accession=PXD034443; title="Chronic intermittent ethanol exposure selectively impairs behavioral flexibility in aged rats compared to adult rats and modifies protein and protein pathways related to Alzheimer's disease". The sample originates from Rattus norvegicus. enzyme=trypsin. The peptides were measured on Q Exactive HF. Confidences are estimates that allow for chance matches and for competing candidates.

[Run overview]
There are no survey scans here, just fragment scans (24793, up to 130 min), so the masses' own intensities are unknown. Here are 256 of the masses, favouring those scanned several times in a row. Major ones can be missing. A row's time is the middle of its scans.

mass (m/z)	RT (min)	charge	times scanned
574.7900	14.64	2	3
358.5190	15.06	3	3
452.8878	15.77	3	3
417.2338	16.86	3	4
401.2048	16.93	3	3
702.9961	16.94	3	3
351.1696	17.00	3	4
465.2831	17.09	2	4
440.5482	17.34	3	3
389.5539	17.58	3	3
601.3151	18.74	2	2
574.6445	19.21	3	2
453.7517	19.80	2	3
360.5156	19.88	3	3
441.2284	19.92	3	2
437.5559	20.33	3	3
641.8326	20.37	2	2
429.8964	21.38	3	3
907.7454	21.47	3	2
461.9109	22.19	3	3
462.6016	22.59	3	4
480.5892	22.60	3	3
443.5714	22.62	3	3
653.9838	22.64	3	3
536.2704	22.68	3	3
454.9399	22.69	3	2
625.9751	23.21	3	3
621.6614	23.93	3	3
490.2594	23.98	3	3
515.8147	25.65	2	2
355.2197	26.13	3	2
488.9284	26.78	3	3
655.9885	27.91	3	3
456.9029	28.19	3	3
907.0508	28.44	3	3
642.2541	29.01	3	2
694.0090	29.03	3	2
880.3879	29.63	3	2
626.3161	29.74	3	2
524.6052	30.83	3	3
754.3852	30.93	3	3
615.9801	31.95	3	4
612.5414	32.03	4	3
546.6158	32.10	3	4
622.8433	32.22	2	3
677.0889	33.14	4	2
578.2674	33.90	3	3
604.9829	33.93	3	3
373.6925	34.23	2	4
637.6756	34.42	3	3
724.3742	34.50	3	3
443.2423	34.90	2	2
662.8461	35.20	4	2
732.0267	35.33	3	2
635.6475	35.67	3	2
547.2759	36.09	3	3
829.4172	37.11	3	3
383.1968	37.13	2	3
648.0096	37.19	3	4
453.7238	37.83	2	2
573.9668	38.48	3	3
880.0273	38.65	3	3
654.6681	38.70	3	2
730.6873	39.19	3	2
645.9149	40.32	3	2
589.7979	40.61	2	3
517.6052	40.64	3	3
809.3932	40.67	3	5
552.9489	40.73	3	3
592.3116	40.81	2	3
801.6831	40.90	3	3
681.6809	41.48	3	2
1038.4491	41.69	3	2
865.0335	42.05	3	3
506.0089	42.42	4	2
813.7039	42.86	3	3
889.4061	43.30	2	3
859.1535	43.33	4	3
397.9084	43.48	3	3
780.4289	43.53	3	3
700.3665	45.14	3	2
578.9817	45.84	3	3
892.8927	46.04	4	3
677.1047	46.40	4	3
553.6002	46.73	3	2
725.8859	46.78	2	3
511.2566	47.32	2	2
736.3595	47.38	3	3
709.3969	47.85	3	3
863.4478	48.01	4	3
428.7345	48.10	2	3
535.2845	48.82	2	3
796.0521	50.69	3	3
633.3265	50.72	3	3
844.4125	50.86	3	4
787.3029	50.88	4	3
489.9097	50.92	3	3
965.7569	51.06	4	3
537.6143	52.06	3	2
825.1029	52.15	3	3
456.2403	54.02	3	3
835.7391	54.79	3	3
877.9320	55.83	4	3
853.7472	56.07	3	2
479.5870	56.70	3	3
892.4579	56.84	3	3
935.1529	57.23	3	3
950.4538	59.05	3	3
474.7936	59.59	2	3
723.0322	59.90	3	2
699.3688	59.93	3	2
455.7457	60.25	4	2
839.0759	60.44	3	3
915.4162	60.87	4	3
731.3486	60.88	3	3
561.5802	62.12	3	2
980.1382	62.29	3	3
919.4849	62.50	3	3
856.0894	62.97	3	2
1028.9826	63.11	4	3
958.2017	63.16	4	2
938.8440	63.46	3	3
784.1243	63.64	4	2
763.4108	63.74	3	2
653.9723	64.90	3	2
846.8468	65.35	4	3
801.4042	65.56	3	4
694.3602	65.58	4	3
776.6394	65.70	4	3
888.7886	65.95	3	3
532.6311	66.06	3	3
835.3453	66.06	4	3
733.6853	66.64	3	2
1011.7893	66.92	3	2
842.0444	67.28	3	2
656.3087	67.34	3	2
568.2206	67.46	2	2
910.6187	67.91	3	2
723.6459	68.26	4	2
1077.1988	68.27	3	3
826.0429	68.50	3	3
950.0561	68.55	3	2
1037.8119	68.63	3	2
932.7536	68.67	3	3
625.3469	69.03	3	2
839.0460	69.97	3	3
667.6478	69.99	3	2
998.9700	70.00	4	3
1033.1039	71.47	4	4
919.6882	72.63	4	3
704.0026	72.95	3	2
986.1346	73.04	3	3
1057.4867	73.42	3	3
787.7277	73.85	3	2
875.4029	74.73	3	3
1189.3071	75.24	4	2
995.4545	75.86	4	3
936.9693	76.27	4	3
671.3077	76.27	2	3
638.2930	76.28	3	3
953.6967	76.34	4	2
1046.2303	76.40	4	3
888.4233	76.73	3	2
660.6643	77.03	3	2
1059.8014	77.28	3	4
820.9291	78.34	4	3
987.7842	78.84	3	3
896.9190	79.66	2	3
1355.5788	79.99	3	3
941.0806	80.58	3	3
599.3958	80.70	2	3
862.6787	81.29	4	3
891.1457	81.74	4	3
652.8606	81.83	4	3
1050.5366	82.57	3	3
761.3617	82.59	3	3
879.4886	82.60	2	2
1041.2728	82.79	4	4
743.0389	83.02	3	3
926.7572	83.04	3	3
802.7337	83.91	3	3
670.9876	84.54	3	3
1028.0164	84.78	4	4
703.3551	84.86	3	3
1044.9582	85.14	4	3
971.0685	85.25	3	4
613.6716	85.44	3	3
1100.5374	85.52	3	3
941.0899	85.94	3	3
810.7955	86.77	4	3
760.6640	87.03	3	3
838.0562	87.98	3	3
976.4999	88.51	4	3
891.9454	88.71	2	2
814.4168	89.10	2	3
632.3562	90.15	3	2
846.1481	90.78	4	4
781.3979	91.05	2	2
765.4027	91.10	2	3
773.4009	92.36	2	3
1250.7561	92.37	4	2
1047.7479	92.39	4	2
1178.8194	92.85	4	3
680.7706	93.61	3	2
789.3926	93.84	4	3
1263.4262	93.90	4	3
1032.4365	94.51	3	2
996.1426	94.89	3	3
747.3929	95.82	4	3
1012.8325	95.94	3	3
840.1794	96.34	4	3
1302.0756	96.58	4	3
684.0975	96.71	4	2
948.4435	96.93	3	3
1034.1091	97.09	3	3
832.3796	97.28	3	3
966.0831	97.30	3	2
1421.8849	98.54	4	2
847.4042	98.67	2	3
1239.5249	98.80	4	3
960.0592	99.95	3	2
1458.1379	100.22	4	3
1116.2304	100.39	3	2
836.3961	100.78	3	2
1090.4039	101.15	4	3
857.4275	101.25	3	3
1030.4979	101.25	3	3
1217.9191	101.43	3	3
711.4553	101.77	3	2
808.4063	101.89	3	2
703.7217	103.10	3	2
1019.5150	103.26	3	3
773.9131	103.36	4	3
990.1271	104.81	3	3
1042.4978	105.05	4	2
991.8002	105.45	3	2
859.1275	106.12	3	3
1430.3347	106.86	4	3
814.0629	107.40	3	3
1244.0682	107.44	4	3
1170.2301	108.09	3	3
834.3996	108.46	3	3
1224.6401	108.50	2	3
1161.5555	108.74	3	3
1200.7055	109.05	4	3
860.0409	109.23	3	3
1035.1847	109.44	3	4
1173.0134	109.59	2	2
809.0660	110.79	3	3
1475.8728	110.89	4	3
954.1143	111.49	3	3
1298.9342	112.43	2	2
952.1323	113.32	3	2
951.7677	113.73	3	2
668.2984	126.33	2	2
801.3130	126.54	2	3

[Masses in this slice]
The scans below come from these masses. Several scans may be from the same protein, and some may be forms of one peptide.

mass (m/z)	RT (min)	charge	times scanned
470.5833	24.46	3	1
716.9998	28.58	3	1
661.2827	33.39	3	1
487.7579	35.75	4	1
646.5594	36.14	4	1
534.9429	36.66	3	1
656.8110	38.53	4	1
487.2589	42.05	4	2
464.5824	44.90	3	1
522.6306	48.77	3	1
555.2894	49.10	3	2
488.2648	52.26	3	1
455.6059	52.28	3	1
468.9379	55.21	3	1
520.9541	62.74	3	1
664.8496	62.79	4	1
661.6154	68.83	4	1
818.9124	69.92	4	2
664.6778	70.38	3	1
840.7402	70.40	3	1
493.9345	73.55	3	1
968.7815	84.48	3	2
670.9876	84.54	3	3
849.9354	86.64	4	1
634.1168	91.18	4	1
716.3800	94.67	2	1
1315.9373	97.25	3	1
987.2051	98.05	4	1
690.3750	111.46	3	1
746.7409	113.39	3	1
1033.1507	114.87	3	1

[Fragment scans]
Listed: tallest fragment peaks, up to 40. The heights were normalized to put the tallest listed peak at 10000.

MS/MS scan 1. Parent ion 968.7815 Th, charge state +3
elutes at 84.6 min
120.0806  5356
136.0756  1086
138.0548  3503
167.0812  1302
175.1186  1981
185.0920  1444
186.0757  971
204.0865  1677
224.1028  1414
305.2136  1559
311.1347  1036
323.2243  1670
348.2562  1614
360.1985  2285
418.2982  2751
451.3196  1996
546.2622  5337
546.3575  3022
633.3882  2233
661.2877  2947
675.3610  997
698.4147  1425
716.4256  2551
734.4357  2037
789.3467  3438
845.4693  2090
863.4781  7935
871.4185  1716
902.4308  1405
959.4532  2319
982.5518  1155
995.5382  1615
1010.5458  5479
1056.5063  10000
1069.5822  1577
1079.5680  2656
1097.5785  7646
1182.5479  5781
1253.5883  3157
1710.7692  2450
Peptide candidates:
1. (+304.21)-LQSTEFSPSGSEAGS(+79.97)PGLQNGEGQR (0.45)
2. (+304.21)-LQSTEFSPSGS(+79.97)EAGSPGLQNGEGQR (0.20)
3. (+304.21)-LQSTEFSPS(+79.97)GSEAGSPGLQNGEGQR (0.20)
Ion assignments, taking the likeliest candidate: b5 (863.48) | b7 (1097.58) | b6 (1010.55) | immonium F (120.08) | y5 (546.26) | b2 (546.36) | b1 (418.30) | b7-18 (1079.57) | b4-18 (716.43) | y3 (360.20) | b3 (633.39) | b5-18 (845.47) | b4 (734.44) | y1 (175.12) | a7 (1069.58) | cleaved tag (305.21) | SP internal (185.09) | SP-18 internal (167.08) | a6 (982.55)

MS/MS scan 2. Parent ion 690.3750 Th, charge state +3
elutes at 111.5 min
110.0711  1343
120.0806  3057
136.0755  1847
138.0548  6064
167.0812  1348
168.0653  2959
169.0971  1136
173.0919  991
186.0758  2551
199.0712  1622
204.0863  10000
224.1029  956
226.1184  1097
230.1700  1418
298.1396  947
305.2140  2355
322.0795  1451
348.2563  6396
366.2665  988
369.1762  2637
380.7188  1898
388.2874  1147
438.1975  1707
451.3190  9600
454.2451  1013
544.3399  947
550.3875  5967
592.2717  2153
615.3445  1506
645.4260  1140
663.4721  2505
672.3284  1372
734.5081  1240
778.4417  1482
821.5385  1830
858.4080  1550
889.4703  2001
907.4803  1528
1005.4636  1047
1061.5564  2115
Peptide candidates:
1. (+304.21)-GLS(+79.97)FSEATASALVK(+304.21) (0.95)
Ion assignments: y1 (451.32) | y2 (550.39) | immonium F (120.08) | y3 (663.47) | cleaved tag (305.21) | y5 (821.54) | b5-18 (858.41) | b6-98 (907.48) | b5-98 (778.44) | y4 (734.51) | b6 (1005.46) | b3-98 (544.34)

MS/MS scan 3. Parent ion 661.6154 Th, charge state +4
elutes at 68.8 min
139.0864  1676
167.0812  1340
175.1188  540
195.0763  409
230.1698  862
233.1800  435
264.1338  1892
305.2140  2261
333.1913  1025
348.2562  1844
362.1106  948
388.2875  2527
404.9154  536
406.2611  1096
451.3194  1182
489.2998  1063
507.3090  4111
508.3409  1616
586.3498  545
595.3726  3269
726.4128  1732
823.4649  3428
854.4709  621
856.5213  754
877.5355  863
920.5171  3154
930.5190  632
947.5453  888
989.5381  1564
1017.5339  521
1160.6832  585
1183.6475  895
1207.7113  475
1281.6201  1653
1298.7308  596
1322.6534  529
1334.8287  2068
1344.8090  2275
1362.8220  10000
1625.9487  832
Peptide candidates:
1. (+304.21)-TTPPTQK(+304.21)PPS(+79.97)PPMSGK(+304.21) (0.99)
Ion assignments: b7 (1362.82) | b2 (507.31) | y5 (823.46) | y3 (595.37) | y6 (920.52) | b7-18 (1344.81) | cleaved tag (305.21) | a7 (1334.83) | y4 (726.41) | y9 (1281.62) | y2 (508.34) | y7-98 (989.54) | y1 (451.32) | b1 (406.26) | b2-18 (489.30) | PPS(+79.97) internal (362.11) | y9-98 (1183.65) | b10-98 (1625.95) | PPTQK(+304.21) internal (856.52) | b6 (930.52) | b3-18 (586.35)

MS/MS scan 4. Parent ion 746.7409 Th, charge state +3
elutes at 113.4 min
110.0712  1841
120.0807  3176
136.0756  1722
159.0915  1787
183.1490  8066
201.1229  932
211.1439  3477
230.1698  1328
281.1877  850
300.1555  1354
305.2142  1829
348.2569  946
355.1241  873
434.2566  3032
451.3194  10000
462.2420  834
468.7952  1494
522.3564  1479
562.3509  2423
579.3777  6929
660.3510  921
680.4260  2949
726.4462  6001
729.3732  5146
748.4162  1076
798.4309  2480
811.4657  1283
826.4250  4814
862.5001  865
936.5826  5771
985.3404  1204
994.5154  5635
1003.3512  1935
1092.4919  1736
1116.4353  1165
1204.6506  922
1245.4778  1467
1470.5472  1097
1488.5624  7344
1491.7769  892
Peptide candidates:
1. (+304.21)-EPES(+79.97)PPAPIPLFGAK(+304.21) (0.99)
Ion assignments: y1 (451.32) | PI-28 internal (183.15) | y3 (579.38) | y4 (726.45) | y6 (936.58) | b7-98 (994.52) | b4-98 (729.37) | b5-98 (826.43) | PI internal (211.14) | immonium F (120.08) | b1 (434.26) | y3-17 (562.35) | cleaved tag (305.21) | b7 (1092.49) | y6(2+) (468.80) | y2 (522.36) | b9-98 (1204.65) | b3 (660.35)

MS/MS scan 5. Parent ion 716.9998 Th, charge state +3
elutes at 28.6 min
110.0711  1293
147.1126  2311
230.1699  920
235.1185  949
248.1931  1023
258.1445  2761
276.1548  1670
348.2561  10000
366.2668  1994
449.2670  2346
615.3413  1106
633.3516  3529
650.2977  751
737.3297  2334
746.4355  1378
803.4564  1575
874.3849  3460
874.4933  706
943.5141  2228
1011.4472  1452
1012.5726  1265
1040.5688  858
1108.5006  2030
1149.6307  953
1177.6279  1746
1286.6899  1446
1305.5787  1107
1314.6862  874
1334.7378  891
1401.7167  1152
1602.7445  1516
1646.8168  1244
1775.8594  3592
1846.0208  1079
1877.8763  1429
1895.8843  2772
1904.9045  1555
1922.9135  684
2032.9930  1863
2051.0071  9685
Peptide candidates:
1. (+304.21)-ATWT(+79.97)QWFWGPEEAR (0.15)
2. (+304.21)-FLRSC(+57.02)S(+79.97)ASC(+57.02)MPHGVR (0.10)
3. (+304.21)-AT(+79.97)WTQWFWGPEEAR (0.05)
Ion assignments, taking the likeliest candidate: a1 (348.26) | b7 (1305.58)

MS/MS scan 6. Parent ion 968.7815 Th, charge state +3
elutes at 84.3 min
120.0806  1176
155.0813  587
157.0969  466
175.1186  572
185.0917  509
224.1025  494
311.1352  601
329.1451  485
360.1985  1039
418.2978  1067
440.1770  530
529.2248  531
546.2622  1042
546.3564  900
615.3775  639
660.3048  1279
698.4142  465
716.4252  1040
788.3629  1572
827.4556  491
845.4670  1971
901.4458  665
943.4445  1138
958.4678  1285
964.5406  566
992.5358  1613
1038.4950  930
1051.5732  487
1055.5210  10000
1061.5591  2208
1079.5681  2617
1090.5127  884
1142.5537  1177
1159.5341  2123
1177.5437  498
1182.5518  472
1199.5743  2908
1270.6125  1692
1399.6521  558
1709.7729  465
Peptide candidates:
1. (+304.21)-LQS(+79.97)TEFSPSGSEAGSPGLQNGEGQR (0.85)
2. (+304.21)-LQST(+79.97)EFSPSGSEAGSPGLQNGEGQR (0.15)
Ion assignments, taking the likeliest candidate: y10 (1055.52) | y12 (1199.57) | b7-98 (1079.57) | b7-18 (1159.53) | b5-98 (845.47) | y13 (1270.61) | b6-98 (992.54) | y7 (788.36) | y9 (958.47) | y6 (660.30) | y11 (1142.55) | immonium F (120.08) | b5 (943.44) | b1 (418.30) | y5 (546.26) | b4-98 (716.43) | y3 (360.20) | y10-17 (1038.50) | b2 (546.36) | b6 (1090.51) | y8 (901.45) | b3-98 (615.38) | PG internal (155.08) | y1 (175.12) | y14 (1399.65) | PSGSEA internal (529.22) | SP internal (185.09) | b7 (1177.54) | SPSG internal (329.15) | y12-17 (1182.55) | SP-28 internal (157.10) | y18-18 (1709.77)

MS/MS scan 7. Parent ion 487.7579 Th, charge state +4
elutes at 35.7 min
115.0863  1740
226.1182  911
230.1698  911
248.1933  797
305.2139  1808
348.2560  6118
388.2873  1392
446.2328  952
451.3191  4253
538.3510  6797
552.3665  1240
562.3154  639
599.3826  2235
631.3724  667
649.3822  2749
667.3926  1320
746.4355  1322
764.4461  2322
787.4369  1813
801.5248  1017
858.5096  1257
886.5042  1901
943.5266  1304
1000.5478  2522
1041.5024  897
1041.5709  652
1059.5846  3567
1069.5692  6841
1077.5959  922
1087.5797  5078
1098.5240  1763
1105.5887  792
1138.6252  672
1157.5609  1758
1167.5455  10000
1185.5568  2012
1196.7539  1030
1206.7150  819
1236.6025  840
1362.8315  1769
Peptide candidates:
1. (+304.21)-QRES(+79.97)VGGSPQSK(+304.21) (0.98)
Ion assignments: b8-18 (1167.55) | y2 (538.35) | b8-98 (1087.58) | y1 (451.32) | y3-17 (649.38) | b7-98 (1000.55) | b8 (1185.56) | b5-98 (886.50) | b4-98 (787.44) | cleaved tag (305.21) | b7 (1098.52) | a8 (1157.56) | y4-17 (746.44) | b6-98 (943.53) | PQ internal (226.12) | b6 (1041.50)

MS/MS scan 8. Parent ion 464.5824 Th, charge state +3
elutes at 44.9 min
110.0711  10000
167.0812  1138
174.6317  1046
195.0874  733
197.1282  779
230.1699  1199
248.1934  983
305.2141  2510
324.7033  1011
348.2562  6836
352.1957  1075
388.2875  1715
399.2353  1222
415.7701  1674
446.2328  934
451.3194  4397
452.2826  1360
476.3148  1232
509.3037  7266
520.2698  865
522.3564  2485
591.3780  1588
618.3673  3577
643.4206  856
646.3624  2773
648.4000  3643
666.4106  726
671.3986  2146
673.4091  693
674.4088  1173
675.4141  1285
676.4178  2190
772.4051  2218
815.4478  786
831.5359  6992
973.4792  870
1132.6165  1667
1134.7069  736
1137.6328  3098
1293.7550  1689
Peptide candidates:
1. (+304.21)-FGHGS(+79.97)AK(+304.21) (0.99)
Ion assignments: immonium H (110.07) | b2 (509.30) | y1 (451.32) | y4-98 (648.40) | a3 (618.37) | b3 (646.36) | cleaved tag (305.21) | y2 (522.36) | b5-98 (772.41) | y3-98 (591.38) | b1 (452.28) | b4(2+) (352.20) | y4-98(2+) (324.70) | GH internal (195.09)

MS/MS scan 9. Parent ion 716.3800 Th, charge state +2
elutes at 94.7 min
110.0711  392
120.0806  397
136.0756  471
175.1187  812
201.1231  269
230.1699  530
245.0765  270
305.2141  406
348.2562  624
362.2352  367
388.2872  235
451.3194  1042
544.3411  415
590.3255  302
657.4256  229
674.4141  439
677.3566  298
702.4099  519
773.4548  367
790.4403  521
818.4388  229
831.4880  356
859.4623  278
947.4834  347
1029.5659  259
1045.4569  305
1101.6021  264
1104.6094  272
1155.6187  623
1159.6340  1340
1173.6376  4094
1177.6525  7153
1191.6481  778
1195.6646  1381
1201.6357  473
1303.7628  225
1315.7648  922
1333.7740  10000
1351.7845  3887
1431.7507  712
Peptide candidates:
1. (+304.21)-GLS(+79.97)LSSLGSAR (0.90)
Ion assignments: y1 (175.12) | prec (1431.75) | y8 (790.44) | b3-98 (544.34) | cleaved tag (305.21) | b1 (362.24) | b6-98 (831.49) | y6 (590.33) | y7 (677.36) | y9-98 (859.46) | b4-98 (657.43)

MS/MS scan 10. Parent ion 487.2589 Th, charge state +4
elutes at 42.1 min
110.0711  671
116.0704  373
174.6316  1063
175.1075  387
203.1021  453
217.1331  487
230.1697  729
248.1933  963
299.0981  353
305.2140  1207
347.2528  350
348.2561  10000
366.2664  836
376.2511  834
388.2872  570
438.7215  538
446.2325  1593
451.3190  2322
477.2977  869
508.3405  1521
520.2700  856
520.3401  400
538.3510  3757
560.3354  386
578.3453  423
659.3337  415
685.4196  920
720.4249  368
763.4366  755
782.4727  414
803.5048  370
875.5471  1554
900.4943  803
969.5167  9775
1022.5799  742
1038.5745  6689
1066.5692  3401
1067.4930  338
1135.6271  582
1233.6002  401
Peptide candidates:
1. (+304.21)-SSQRHS(+79.97)PPFSK(+304.21) (0.99)
Ion assignments: b6-98 (969.52) | y2 (538.35) | b7-98 (1066.57) | y1 (451.32) | cleaved tag (305.21) | y3 (685.42) | b5 (900.49) | b4 (763.44) | immonium H (110.07) | y4 (782.47) | y2-18 (520.34) | b6 (1067.49)

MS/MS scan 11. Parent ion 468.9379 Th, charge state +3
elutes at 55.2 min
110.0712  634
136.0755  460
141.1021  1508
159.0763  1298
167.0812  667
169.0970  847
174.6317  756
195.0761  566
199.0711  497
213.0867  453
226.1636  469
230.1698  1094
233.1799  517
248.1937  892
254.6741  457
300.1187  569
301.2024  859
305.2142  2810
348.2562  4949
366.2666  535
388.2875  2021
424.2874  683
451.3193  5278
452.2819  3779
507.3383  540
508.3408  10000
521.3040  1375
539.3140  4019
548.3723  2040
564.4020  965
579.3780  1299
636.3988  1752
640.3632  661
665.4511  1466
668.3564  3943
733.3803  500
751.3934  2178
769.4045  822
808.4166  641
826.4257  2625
Peptide candidates:
1. (+304.21)-FSETGAGK(+304.21) (0.99)
Ion assignments: y2 (508.34) | y1 (451.32) | b2 (539.31) | b3 (668.36) | b1 (452.28) | cleaved tag (305.21) | b5 (826.43) | b4-18 (751.39) | y4 (636.40) | b2-18 (521.30) | y3 (579.38) | TG internal (159.08) | b4 (769.40) | a1 (424.29) | a3 (640.36) | b5-18 (808.42) | y1(2+) (226.16) | y2(2+) (254.67)

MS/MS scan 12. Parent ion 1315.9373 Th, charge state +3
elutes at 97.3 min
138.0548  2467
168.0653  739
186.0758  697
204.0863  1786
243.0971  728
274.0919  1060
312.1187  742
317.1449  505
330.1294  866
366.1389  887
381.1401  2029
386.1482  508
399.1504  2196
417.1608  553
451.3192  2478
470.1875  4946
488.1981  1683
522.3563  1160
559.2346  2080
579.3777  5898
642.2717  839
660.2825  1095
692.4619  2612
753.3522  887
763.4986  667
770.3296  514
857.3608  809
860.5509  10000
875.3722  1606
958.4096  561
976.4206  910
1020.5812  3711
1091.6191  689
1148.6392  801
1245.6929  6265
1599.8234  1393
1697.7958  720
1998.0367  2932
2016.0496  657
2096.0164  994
Peptide candidates:
1. (+42.01)-AESSAATQSPSVSSSSSGAEPSTLGGGGGS(+79.97)PGAC(+57.02)PALGAK(+304.21) (0.85)
Ion assignments: y6 (860.55) | y10 (1245.69) | y3 (579.38) | b5-18 (470.19) | y7 (1020.58) | y20-98 (1998.04) | y4 (692.46) | y1 (451.32) | b4-18 (399.15) | b6 (559.23) | b5 (488.20) | b9 (875.37) | y16-98 (1599.82) | y2 (522.36) | b7 (660.28) | y20 (2096.02) | b3 (330.13) | b7-18 (642.27) | b9-18 (857.36) | y9 (1148.64) | b3-18 (312.12) | b2 (243.10) | y16 (1697.80) | y8 (1091.62) | y5 (763.50) | b4 (417.16) | b8-18 (770.33) | PGAC(+57.02) internal (386.15) | TQS internal (317.14)

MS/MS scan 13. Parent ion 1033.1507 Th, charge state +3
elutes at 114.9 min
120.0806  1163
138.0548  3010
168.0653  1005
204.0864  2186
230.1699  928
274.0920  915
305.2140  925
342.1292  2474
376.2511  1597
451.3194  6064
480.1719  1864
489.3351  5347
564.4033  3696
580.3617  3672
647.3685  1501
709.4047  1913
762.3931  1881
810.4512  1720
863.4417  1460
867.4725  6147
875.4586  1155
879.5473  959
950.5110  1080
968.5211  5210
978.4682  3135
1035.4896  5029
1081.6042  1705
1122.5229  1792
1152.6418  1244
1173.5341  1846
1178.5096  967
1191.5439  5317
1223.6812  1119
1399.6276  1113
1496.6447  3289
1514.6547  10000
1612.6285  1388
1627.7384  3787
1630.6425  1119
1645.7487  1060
Peptide candidates:
1. (+304.21)-NVEDTDGSS(+79.97)PEDLMAALTGTEEK(+304.21) (0.98)
Ion assignments: y5 (867.47) | y1 (451.32) | b9-98 (1191.54) | y6 (968.52) | b7 (1035.49) | y2 (580.36) | b6 (978.47) | PED internal (342.13) | y3 (709.40) | b4 (762.39) | b8 (1122.52) | y4 (810.45) | y7 (1081.60) | b3 (647.37) | b5 (863.44) | b12-18 (1612.63) | y8 (1152.64) | b12 (1630.64) | y9 (1223.68) | y6-18 (950.51) | b13-98 (1645.75) | cleaved tag (305.21)

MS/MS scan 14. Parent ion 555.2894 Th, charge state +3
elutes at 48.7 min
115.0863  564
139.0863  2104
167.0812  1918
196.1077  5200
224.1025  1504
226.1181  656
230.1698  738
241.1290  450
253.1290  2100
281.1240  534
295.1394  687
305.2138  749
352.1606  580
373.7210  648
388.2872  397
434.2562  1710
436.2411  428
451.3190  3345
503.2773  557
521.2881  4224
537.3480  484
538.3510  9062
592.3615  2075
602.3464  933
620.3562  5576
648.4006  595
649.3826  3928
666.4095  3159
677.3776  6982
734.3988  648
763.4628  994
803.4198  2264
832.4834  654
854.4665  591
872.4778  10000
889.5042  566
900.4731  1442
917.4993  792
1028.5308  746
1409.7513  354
Peptide candidates:
1. (+304.21)-ESVGGS(+79.97)PQSK(+304.21) (0.99)
Ion assignments: y2 (538.35) | b4 (677.38) | b3 (620.36) | b2 (521.29) | y3-17 (649.38) | y1 (451.32) | y3 (666.41) | b6-98 (803.42) | a3 (592.36) | b1 (434.26) | b7-98 (900.47) | y4 (763.46) | b3-18 (602.35) | cleaved tag (305.21) | b8-98 (1028.53) | PQ internal (226.12) | y5-98 (832.48) | y4-17(2+) (373.72) | b5 (734.40) | y3-18 (648.40) | y6-98 (889.50) | b2-18 (503.28)

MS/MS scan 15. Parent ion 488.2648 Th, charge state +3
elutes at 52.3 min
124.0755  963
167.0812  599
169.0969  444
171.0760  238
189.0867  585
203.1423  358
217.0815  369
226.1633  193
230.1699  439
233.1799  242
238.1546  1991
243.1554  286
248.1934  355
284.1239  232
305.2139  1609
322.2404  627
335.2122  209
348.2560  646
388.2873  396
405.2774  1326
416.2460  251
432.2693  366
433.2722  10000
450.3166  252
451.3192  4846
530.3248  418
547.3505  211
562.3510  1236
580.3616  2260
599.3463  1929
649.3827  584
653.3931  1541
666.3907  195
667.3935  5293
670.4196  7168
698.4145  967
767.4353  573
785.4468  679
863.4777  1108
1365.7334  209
Peptide candidates:
1. (+304.21)-QPS(+79.97)VSEK(+304.21) (0.98)
Ion assignments: b1 (433.27) | y3 (667.39) | y1 (451.32) | y2 (580.36) | b3-98 (599.35) | cleaved tag (305.21) | a1 (405.28) | y2-18 (562.35) | b4-98 (698.41) | b5-98 (785.45) | SE-28 internal (189.09) | y3-18 (649.38) | b2 (530.32) | SE internal (217.08) | y1(2+) (226.16)

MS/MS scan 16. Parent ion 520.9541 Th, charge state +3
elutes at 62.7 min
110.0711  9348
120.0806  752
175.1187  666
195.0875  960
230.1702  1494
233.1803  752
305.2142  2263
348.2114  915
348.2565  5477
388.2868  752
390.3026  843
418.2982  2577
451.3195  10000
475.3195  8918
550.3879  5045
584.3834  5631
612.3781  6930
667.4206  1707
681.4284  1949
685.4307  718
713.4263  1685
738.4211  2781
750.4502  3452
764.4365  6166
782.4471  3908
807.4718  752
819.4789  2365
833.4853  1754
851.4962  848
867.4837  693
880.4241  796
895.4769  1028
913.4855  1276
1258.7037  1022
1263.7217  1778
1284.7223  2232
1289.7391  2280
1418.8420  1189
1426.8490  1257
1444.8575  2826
Peptide candidates:
1. (+304.21)-IGHTS(+79.97)MVK(+304.21) (0.98)
Ion assignments: y1 (451.32) | immonium H (110.07) | b2 (475.32) | b3 (612.38) | a3 (584.38) | y2 (550.39) | b5-98 (782.45) | y4-98 (750.45) | b1 (418.30) | cleaved tag (305.21) | y3 (681.43) | b4 (713.43) | b6-98 (913.49) | GH internal (195.09) | b4-18(2+) (348.21) | y5-98 (851.50) | a1 (390.30) | b5 (880.42) | a4 (685.43)

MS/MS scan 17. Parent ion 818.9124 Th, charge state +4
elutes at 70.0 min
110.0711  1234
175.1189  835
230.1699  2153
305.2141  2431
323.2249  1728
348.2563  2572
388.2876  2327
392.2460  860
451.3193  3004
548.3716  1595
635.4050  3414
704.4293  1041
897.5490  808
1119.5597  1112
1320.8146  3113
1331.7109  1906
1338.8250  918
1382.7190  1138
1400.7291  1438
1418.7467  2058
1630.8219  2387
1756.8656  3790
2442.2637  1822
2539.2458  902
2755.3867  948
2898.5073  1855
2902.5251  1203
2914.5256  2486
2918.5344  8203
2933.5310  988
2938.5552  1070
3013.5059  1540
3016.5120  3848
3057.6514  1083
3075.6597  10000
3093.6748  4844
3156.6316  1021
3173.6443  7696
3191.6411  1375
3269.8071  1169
Peptide candidates:
1. (+304.21)-SPDRTEEVLSPDGS(+79.97)PSK(+304.21)S(+79.97)PSK(+304.21) (0.75)
2. (+304.21)-SPDRTEEVLSPDGS(+79.97)PS(+79.97)K(+304.21)SPSK(+304.21) (0.10)
Ion assignments, taking the likeliest candidate: b14-98 (1756.87) | y3 (635.41) | y7-98 (1320.81) | y1 (451.32) | cleaved tag (305.21) | b12 (1630.82) | b10 (1418.75) | b9 (1331.71) | b10-18 (1400.73) | b7 (1119.56) | y4-98 (704.43) | b1 (392.25)

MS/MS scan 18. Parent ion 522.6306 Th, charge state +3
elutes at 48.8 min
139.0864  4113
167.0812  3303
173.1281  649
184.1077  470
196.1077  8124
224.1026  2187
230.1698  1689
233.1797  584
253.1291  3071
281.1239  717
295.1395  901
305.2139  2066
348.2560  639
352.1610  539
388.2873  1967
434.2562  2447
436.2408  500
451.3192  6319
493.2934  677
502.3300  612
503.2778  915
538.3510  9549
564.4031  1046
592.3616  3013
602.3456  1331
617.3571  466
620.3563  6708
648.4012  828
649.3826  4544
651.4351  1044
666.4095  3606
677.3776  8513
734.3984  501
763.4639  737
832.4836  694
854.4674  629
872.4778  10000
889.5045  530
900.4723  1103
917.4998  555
Compared with scan 14, the neutral mass is about 97.98 Da lighter. The peaks in common include that scan's b1, b3, b4, b5, y1, y2, y3 and y4.
Peptide candidates:
1. (+304.21)-ESVGGS(-18.01)PQSK(+304.21) (0.90)
Ion assignments: y6-17 (872.48) | y2 (538.35) | b4 (677.38) | b3 (620.36) | y1 (451.32) | y3-17 (649.38) | S(-18.01)P-28 internal (139.09) | y3 (666.41) | S(-18.01)P internal (167.08) | a3 (592.36) | b1 (434.26) | GS(-18.01)P internal (224.10) | cleaved tag (305.21) | b3-18 (602.35) | b7 (900.47) | b2-18 (503.28) | S(-18.01)PQ internal (295.14) | y3-18 (648.40) | y4 (763.46) | GGS(-18.01)P internal (281.12) | y5 (832.48) | a2 (493.29) | GS(-18.01)PQ internal (352.16) | y6 (889.50) | b5 (734.40)

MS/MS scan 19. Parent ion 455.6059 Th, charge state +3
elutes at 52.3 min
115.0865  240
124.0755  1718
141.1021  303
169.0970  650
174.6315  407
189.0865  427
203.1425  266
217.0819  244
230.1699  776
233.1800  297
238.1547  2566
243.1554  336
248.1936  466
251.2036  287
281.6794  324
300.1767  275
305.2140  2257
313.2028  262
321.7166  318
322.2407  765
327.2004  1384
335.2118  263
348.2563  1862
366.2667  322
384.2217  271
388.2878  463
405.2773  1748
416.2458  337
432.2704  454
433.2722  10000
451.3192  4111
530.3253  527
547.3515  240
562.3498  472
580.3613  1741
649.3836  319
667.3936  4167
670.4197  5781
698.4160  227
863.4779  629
Relative to scan 15, the neutral mass is about 97.98 Da lighter. Shared peaks include scan 15's b1, b2, y1, y2 and y3.
Peptide candidates:
1. (+304.21)-QPS(-18.01)VSEK(+304.21) (0.90)
Ion assignments: b1 (433.27) | a4 (670.42) | y3 (667.39) | y1 (451.32) | cleaved tag (305.21) | a1 (405.28) | y2 (580.36) | S(-18.01)V internal (169.10) | b2 (530.33) | y2-18 (562.35) | SE-28 internal (189.09) | y2-18(2+) (281.68) | y3-18 (649.38) | S(-18.01)V-28 internal (141.10) | SE internal (217.08) | b4 (698.42)

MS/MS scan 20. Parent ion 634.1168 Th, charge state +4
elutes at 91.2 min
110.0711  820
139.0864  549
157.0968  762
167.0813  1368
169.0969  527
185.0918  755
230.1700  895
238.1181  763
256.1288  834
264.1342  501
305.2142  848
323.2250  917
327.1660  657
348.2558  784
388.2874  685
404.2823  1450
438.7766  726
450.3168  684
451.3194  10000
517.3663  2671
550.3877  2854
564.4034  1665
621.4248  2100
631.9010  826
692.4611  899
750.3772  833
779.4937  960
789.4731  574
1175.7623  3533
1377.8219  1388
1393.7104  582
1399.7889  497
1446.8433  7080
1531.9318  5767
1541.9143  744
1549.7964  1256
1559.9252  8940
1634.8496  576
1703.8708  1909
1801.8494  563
Peptide candidates:
1. (+304.21)-VLPEK(+304.21)SDS(+79.97)LPSAAVK(+304.21) (0.95)
Ion assignments: y1 (451.32) | b9-98 (1559.93) | b8-98 (1446.84) | b5 (1175.76) | y2 (550.39) | b2 (517.37) | y3 (621.42) | b1 (404.28) | b7 (1377.82) | PS-18 internal (167.08) | y5 (779.49) | y4 (692.46) | cleaved tag (305.21) | PSA internal (256.13) | b6(2+) (631.90) | PSA-18 internal (238.12) | PS-28 internal (157.10) | PS internal (185.09) | y6(2+) (438.78) | PSAA internal (327.17)

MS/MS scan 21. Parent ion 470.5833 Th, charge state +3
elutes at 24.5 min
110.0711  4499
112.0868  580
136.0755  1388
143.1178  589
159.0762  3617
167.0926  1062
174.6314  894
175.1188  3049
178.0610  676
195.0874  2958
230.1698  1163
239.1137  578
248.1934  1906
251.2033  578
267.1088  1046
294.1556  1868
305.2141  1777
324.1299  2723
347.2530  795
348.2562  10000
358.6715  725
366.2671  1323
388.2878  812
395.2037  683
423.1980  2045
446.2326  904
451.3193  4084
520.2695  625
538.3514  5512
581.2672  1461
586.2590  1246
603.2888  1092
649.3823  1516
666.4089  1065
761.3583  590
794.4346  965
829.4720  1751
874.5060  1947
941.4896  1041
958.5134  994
Peptide candidates:
1. SAVGHEYQSK(+304.21) (0.99)
Ion assignments: y2 (538.35) | immonium H (110.07) | y1 (451.32) | b2 (159.08) | GHE internal (324.13) | VGHE internal (423.20) | VGH internal (294.16) | cleaved tag (305.21) | y4 (829.47) | y3-17 (649.38) | b6 (581.27) | immonium Y (136.08) | y3 (666.41) | y5-17 (941.49) | y5 (958.51)

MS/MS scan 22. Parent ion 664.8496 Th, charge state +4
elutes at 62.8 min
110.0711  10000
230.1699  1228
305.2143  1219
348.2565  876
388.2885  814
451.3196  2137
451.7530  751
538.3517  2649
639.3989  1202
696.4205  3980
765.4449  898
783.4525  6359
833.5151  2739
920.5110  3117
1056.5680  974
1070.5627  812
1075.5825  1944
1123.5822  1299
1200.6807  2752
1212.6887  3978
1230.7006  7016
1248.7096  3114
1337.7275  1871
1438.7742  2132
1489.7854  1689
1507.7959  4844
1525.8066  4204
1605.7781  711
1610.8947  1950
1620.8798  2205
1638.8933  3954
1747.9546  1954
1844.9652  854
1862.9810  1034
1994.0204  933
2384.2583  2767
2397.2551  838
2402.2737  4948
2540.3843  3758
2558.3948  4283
Peptide candidates:
1. (+304.21)-S(+79.97)LPDRTPFHTSLHSGTSK(+304.21) (0.55)
2. (+304.21)-SLPDRT(+79.97)PFHTSLHSGTSK(+304.21) (0.40)
Ion assignments, taking the likeliest candidate: immonium H (110.07) | y5 (783.45) | b11-98 (1525.81) | y4 (696.42) | b12-98 (1638.89) | y6 (920.51) | y2 (538.35) | y1 (451.32) | b10-98 (1438.77) | b9-98 (1337.73) | cleaved tag (305.21) | y3 (639.40) | b14-98 (1862.98) | y5-18 (765.44) | y6-18(2+) (451.75) | b11-18 (1605.78)

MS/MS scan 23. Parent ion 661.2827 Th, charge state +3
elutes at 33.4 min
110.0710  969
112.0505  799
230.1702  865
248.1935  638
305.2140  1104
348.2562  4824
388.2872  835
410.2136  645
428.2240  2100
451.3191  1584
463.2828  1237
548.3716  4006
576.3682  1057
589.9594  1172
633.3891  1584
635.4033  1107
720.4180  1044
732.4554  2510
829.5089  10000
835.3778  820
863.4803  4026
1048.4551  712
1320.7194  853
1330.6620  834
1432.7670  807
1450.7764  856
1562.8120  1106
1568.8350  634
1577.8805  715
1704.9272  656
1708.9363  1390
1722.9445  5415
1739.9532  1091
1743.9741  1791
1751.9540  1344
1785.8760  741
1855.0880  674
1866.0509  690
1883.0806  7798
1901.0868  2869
Peptide candidates:
1. (+304.21)-GTLGSS(+79.97)GSSGGSHPS(+79.97)SR (0.20)
2. (+304.21)-GTLGSSGSSGGS(+79.97)HPS(+79.97)SR (0.15)
3. (+304.21)-GTLGSSGS(+79.97)SGGSHPS(+79.97)SR (0.10)
4. (+304.21)-GTLGSSGSS(+79.97)GGSHPS(+79.97)SR (0.10)
Ion assignments, taking the likeliest candidate: a3 (548.37) | y4-98 (428.22) | b4 (633.39) | b2 (463.28) | cleaved tag (305.21) | b3 (576.37) | b5 (720.42) | immonium H (110.07)

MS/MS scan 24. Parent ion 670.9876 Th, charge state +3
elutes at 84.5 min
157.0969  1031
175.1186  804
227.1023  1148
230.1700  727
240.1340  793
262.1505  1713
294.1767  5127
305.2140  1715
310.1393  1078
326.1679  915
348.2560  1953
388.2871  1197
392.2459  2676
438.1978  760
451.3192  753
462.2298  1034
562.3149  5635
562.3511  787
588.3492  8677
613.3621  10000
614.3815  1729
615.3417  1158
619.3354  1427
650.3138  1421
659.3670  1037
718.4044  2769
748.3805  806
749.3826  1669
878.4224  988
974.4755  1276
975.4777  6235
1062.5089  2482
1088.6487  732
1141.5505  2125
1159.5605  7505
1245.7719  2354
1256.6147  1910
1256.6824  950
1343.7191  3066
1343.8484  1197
Peptide candidates:
1. (+304.21)-STS(+79.97)PPPSPEVWAESR (0.65)
2. (+304.21)-STSPPPS(+79.97)PEVWAESR (0.15)
3. (+304.21)-ST(+79.97)SPPPSPEVWAESR (0.10)
Ion assignments, taking the likeliest candidate: b3-98 (562.31) | b1 (392.25) | cleaved tag (305.21) | y2 (262.15) | b4-98 (659.37) | y4 (462.23) | y1 (175.12)

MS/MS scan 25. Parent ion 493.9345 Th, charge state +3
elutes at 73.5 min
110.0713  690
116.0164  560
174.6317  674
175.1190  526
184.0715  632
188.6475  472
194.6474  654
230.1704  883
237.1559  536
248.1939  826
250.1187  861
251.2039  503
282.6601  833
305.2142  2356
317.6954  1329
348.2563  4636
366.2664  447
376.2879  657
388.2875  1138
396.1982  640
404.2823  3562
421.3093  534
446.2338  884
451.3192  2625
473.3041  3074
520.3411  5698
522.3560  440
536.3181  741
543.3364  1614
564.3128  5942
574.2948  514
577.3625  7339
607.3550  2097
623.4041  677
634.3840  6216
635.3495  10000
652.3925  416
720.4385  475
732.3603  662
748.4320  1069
Peptide candidates:
1. (+304.21)-VC(+57.02)ALGGS(+79.97)K(+304.21) (0.99)
Ion assignments: b3 (635.35) | y3-98 (577.36) | y4-98 (634.38) | b2 (564.31) | y2-98 (520.34) | b1 (404.28) | y1 (451.32) | cleaved tag (305.21) | a3 (607.36) | y4-98(2+) (317.70) | b4 (748.43) | a2 (536.32) | y4 (732.36) | a1 (376.29) | a4 (720.44)

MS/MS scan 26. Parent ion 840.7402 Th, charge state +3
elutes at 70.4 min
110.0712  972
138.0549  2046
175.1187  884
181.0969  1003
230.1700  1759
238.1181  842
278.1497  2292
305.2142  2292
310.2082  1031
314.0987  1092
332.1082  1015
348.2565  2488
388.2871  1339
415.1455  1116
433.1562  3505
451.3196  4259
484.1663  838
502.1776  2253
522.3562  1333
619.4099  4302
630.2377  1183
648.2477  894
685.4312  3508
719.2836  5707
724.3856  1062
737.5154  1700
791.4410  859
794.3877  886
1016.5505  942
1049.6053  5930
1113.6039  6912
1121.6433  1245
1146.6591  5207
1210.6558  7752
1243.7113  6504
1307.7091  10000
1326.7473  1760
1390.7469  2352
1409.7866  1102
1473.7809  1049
Peptide candidates:
1. (+42.01)-SSDTSQAVITT(+79.97)PPPPSM(+15.99)PHK(+304.21) (0.90)
2. (+42.01)-SSDTSQAVIT(+79.97)TPPPPSM(+15.99)PHK(+304.21) (0.10)
Ion assignments, taking the likeliest candidate: y9 (1307.71) | y8 (1210.66) | y7 (1113.60) | y9-64 (1243.71) | y7-64 (1049.61) | b7 (719.28) | y8-64 (1146.66) | y1 (451.32) | y3 (685.43) | b4 (433.16) | y10-98 (1390.75) | cleaved tag (305.21) | b5-18 (502.18) | b6-18 (630.24) | b4-18 (415.15) | b3-18 (314.10) | b3 (332.11) | immonium H (110.07) | y6 (1016.55) | b6 (648.25)

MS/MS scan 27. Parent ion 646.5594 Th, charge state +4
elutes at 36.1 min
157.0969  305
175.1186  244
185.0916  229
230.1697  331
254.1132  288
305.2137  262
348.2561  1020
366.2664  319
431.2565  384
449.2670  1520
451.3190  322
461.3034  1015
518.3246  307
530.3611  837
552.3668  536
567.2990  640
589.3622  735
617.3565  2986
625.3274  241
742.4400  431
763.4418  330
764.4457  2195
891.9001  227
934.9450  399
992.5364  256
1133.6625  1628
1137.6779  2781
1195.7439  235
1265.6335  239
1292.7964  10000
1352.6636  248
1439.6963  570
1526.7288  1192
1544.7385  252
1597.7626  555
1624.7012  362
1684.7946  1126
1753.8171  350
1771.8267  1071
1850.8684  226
Peptide candidates:
1. (+304.21)-GSPAPSSASSSASDLSRS(+79.97)PAHSR (0.70)
2. (+304.21)-GSPAPSSASSSASDLS(+79.97)RSPAHSR (0.15)
3. (+304.21)-GSPAPSSASSSAS(+79.97)DLSRSPAHSR (0.05)
Ion assignments, taking the likeliest candidate: b4 (617.36) | b2 (449.27) | y15-98 (1526.73) | y17-98 (1684.79) | y18-98 (1771.83) | a4 (589.36) | y5 (567.30) | y14-98 (1439.70) | y16-98 (1597.76) | y19-98(2+) (934.95) | b2-18 (431.26) | y15 (1624.70) | a3 (518.32) | cleaved tag (305.21) | y9-98 (992.54) | y13-98 (1352.66) | y1 (175.12) | y12-98 (1265.63)

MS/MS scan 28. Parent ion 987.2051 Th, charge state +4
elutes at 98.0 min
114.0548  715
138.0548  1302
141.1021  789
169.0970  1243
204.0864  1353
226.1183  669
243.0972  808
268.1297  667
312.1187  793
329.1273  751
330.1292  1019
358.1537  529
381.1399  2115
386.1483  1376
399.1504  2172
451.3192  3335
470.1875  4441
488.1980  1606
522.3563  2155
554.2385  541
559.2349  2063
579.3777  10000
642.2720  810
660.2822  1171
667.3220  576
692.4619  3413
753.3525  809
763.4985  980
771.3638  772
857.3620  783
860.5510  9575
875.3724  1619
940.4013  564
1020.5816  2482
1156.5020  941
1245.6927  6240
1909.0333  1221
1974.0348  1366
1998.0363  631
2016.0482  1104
Peptide candidates:
1. (+42.01)-AESSAATQSPSVSSSSSGAEPSTLGGGGGS(+79.97)PGAC(+57.02)PALGAK(+304.21) (0.15)
2. (+42.01)-AESSAATQSPS(+79.97)VSSSSSGAEPSTLGGGGGSPGAC(+57.02)PALGAK(+304.21) (0.10)
3. (+42.01)-AESSAATQSPSVS(+79.97)SSSSGAEPSTLGGGGGSPGAC(+57.02)PALGAK(+304.21) (0.10)
4. (+42.01)-AESSAATQSPSVSS(+79.97)SSSGAEPSTLGGGGGSPGAC(+57.02)PALGAK(+304.21) (0.10)
Ion assignments, taking the likeliest candidate: y3 (579.38) | y6 (860.55) | y10 (1245.69) | b5-18 (470.19) | y4 (692.46) | y1 (451.32) | y7 (1020.58) | b4-18 (399.15) | y2 (522.36) | b6 (559.23) | b9 (875.37) | b5 (488.20) | PGAC(+57.02) internal (386.15) | PA internal (169.10) | b7 (660.28) | b3 (330.13) | y5 (763.50) | b7-18 (642.27) | b2 (243.10) | b3-18 (312.12) | PA-28 internal (141.10) | b9-18 (857.36) | AC(+57.02)P internal (329.13) | b1 (114.05) | PGA internal (226.12) | y20-98 (1998.04) | PGAC(+57.02)PA internal (554.24)

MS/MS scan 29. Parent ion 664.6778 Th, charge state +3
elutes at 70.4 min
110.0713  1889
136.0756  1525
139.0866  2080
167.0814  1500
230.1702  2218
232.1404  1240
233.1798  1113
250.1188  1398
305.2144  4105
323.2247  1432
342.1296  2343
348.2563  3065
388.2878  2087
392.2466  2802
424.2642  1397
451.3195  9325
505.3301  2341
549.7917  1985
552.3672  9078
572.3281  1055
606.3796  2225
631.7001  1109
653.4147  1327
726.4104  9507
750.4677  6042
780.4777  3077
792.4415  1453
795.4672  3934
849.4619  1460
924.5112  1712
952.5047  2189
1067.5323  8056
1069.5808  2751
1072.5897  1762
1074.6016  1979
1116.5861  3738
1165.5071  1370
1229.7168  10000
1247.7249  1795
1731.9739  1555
Peptide candidates:
1. (+304.21)-SITADGES(+79.97)PPTTK(+304.21) (0.99)
Ion assignments: y1 (451.32) | y2 (552.37) | y4 (750.47) | cleaved tag (305.21) | b1 (392.25) | b2 (505.33) | b3 (606.38) | b6 (849.46) | b5 (792.44) | y5(2+) (424.26) | y3 (653.41)

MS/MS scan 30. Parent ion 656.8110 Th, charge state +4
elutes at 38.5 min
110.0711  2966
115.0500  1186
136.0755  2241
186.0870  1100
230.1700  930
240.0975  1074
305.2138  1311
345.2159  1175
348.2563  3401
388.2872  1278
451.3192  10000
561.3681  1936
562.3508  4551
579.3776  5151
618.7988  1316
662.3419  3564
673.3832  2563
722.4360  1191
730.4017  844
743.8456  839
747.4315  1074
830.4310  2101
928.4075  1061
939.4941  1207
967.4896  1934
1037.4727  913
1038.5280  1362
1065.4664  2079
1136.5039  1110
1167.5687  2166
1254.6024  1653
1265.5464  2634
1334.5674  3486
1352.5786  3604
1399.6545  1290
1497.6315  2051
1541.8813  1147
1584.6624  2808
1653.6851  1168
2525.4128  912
Peptide candidates:
1. (+304.21)-GSSGS(+79.97)PAHAESYSSGGGGQQK(+304.21) (0.70)
2. (+304.21)-GS(+79.97)SGSPAHAESYSSGGGGQQK(+304.21) (0.10)
3. (+304.21)-GSS(+79.97)GSPAHAESYSSGGGGQQK(+304.21) (0.10)
Ion assignments, taking the likeliest candidate: y1 (451.32) | y2 (579.38) | y2-17 (562.35) | b11 (1352.58) | b5-98 (662.34) | b11-18 (1334.57) | immonium H (110.07) | b13-18 (1584.66) | b10 (1265.55) | immonium Y (136.08) | b10-98 (1167.57) | b7-98 (830.43) | b8 (1065.47) | b12-18 (1497.63) | y2-18 (561.37) | b8-98 (967.49) | b11-98 (1254.60) | b9-98 (1038.53) | cleaved tag (305.21) | GG internal (115.05) | b9 (1136.50) | GQ internal (186.09) | y4-17 (747.43) | b7 (928.41) | a8 (1037.47)

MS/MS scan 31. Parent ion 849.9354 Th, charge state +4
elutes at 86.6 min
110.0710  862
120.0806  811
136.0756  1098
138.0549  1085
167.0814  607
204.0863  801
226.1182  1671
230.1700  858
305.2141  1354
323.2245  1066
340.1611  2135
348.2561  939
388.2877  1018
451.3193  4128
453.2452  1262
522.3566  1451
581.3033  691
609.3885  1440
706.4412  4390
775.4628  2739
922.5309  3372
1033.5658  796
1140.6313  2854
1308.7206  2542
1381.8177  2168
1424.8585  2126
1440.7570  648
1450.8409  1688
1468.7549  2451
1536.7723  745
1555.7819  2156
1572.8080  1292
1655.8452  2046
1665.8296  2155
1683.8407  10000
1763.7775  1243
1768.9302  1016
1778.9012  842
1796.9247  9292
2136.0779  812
Peptide candidates:
1. (+304.21)-K(+304.21)ENC(+57.02)PAC(+57.02)SQLPQNIQFS(+79.97)PSAK(+304.21) (0.99)
Ion assignments: b9 (1683.84) | b10 (1796.92) | y4 (706.44) | y1 (451.32) | y6-98 (922.53) | b4 (1140.63) | y5-98 (775.46) | b6 (1308.72) | b7 (1468.75) | b8 (1555.78) | b9-18 (1665.83) | PQN internal (340.16) | a9 (1655.85) | PQ internal (226.12) | y2 (522.36) | y3 (609.39) | cleaved tag (305.21) | LPQN internal (453.25) | a10 (1768.93) | b10-18 (1778.90) | b13 (2136.08) | immonium F (120.08) | PQNIQ internal (581.30) | a7 (1440.76)

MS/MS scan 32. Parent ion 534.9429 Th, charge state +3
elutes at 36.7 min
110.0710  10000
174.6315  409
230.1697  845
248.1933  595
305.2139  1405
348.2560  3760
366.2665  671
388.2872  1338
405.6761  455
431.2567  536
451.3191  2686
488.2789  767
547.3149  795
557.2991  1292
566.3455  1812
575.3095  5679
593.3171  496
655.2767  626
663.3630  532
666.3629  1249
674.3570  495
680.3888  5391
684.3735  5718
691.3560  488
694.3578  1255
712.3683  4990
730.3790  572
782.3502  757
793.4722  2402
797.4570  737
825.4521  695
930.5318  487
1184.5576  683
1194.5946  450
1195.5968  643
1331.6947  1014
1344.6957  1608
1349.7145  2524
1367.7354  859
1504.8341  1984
Peptide candidates:
1. (+304.21)-GS(+79.97)GSHLNDK(+304.21) (0.95)
Ion assignments: immonium H (110.07) | b4-98 (575.31) | y3 (680.39) | b5-98 (712.37) | y1 (451.32) | y4 (793.47) | y2 (566.35) | cleaved tag (305.21) | b3-98 (488.28) | b6-98 (825.45) | b4-18 (655.28) | b2-98 (431.26) | y3-17 (663.36) | y5 (930.53) | b5(2+) (405.68)

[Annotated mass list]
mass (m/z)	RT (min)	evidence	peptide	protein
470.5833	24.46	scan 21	SAVGHEYQSK(+304.21)	Cttn
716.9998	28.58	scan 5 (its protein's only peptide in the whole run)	(+304.21)-ATWT(+79.97)QWFWGPEEAR (only a guess)	Zfp469, if the peptide is right (rests on one peptide)
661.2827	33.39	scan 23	(+304.21)-GTLGSS(+79.97)GSSGGSHPS(+79.97)SR (only a guess)	Abi2, if the peptide is right
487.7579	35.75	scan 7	(+304.21)-QRES(+79.97)VGGSPQSK(+304.21)	Dmtn
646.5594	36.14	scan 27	(+304.21)-GSPAPSSASSSASDLSRS(+79.97)PAHSR (site uncertain)	Gps1
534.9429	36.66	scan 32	(+304.21)-GS(+79.97)GSHLNDK(+304.21)	Bsg
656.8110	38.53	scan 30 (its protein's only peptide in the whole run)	(+304.21)-GSSGS(+79.97)PAHAESYSSGGGGQQK(+304.21) (site uncertain)	Fosl2 (rests on one peptide)
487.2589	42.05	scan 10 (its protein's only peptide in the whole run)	(+304.21)-SSQRHS(+79.97)PPFSK(+304.21)	Blnk (rests on one peptide)
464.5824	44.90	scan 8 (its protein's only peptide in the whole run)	(+304.21)-FGHGS(+79.97)AK(+304.21)	Abcf2 (rests on one peptide)
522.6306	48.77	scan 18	(+304.21)-ESVGGS(-18.01)PQSK(+304.21)	Dmtn
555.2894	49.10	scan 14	(+304.21)-ESVGGS(+79.97)PQSK(+304.21)	Dmtn
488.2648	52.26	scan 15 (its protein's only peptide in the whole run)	(+304.21)-QPS(+79.97)VSEK(+304.21)	Kif21a (rests on one peptide)
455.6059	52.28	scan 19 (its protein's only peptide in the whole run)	(+304.21)-QPS(-18.01)VSEK(+304.21)	Kif21a (rests on one peptide)
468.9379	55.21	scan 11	(+304.21)-FSETGAGK(+304.21)	Tuba1a (or a close relative)
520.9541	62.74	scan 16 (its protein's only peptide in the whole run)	(+304.21)-IGHTS(+79.97)MVK(+304.21)	Ank1 (rests on one peptide)
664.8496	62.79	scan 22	(+304.21)-S(+79.97)LPDRTPFHTSLHSGTSK(+304.21) (site uncertain)	Dmtn
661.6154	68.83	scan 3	(+304.21)-TTPPTQK(+304.21)PPS(+79.97)PPMSGK(+304.21)	Abi2
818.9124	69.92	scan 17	(+304.21)-SPDRTEEVLSPDGS(+79.97)PSK(+304.21)S(+79.97)PSK(+304.21) (site uncertain)	Add3
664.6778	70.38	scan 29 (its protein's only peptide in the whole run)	(+304.21)-SITADGES(+79.97)PPTTK(+304.21)	Cacna1c (rests on one peptide)
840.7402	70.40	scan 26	(+42.01)-SSDTSQAVITT(+79.97)PPPPSM(+15.99)PHK(+304.21) (site uncertain)	Add3
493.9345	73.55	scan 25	(+304.21)-VC(+57.02)ALGGS(+79.97)K(+304.21)	Wdr1
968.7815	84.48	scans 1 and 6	(+304.21)-LQS(+79.97)TEFSPSGSEAGSPGLQNGEGQR (site uncertain)	Dmtn
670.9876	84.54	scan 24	(+304.21)-STS(+79.97)PPPSPEVWAESR (site uncertain)	Dmtn
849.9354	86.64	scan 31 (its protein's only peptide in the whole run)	(+304.21)-K(+304.21)ENC(+57.02)PAC(+57.02)SQLPQNIQFS(+79.97)PSAK(+304.21)	Uba3 (rests on one peptide)
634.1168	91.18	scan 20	(+304.21)-VLPEK(+304.21)SDS(+79.97)LPSAAVK(+304.21)	Rtn3
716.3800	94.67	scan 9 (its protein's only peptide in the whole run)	(+304.21)-GLS(+79.97)LSSLGSAR	Fam131a (rests on one peptide)
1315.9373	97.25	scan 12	(+42.01)-AESSAATQSPSVSSSSSGAEPSTLGGGGGS(+79.97)PGAC(+57.02)PALGAK(+304.21)	Rtn3
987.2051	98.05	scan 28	(+42.01)-AESSAATQSPSVSSSSSGAEPSTLGGGGGS(+79.97)PGAC(+57.02)PALGAK(+304.21) (only a guess)	Rtn3, if the peptide is right
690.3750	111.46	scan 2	(+304.21)-GLS(+79.97)FSEATASALVK(+304.21)	Add3
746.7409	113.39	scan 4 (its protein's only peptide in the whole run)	(+304.21)-EPES(+79.97)PPAPIPLFGAK(+304.21)	Ttc28 (rests on one peptide)
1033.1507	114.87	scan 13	(+304.21)-NVEDTDGSS(+79.97)PEDLMAALTGTEEK(+304.21)	Rtn3

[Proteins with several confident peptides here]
- Scans 1, 6, 7, 14, 18, 22 and 24: 5 peptides of Dematin actin binding protein (Dmtn, A0A8I6AT61). These scans cover residues 90-104, 149-160, 269-286 and 301-325 of its 405 residues.
- Scans 2, 17 and 26: 3 peptides of Gamma-adducin (Add3, Q62847). These scans cover residues 2-21, 178-191 and 663-683 of its 705 residues.
- Scans 12, 13 and 20: 3 peptides of Reticulon-3 (Rtn3, Q6RJR6). These scans cover residues 2-41, 457-471 and 568-590 of its 940 residues. Scan 28 may belong here too.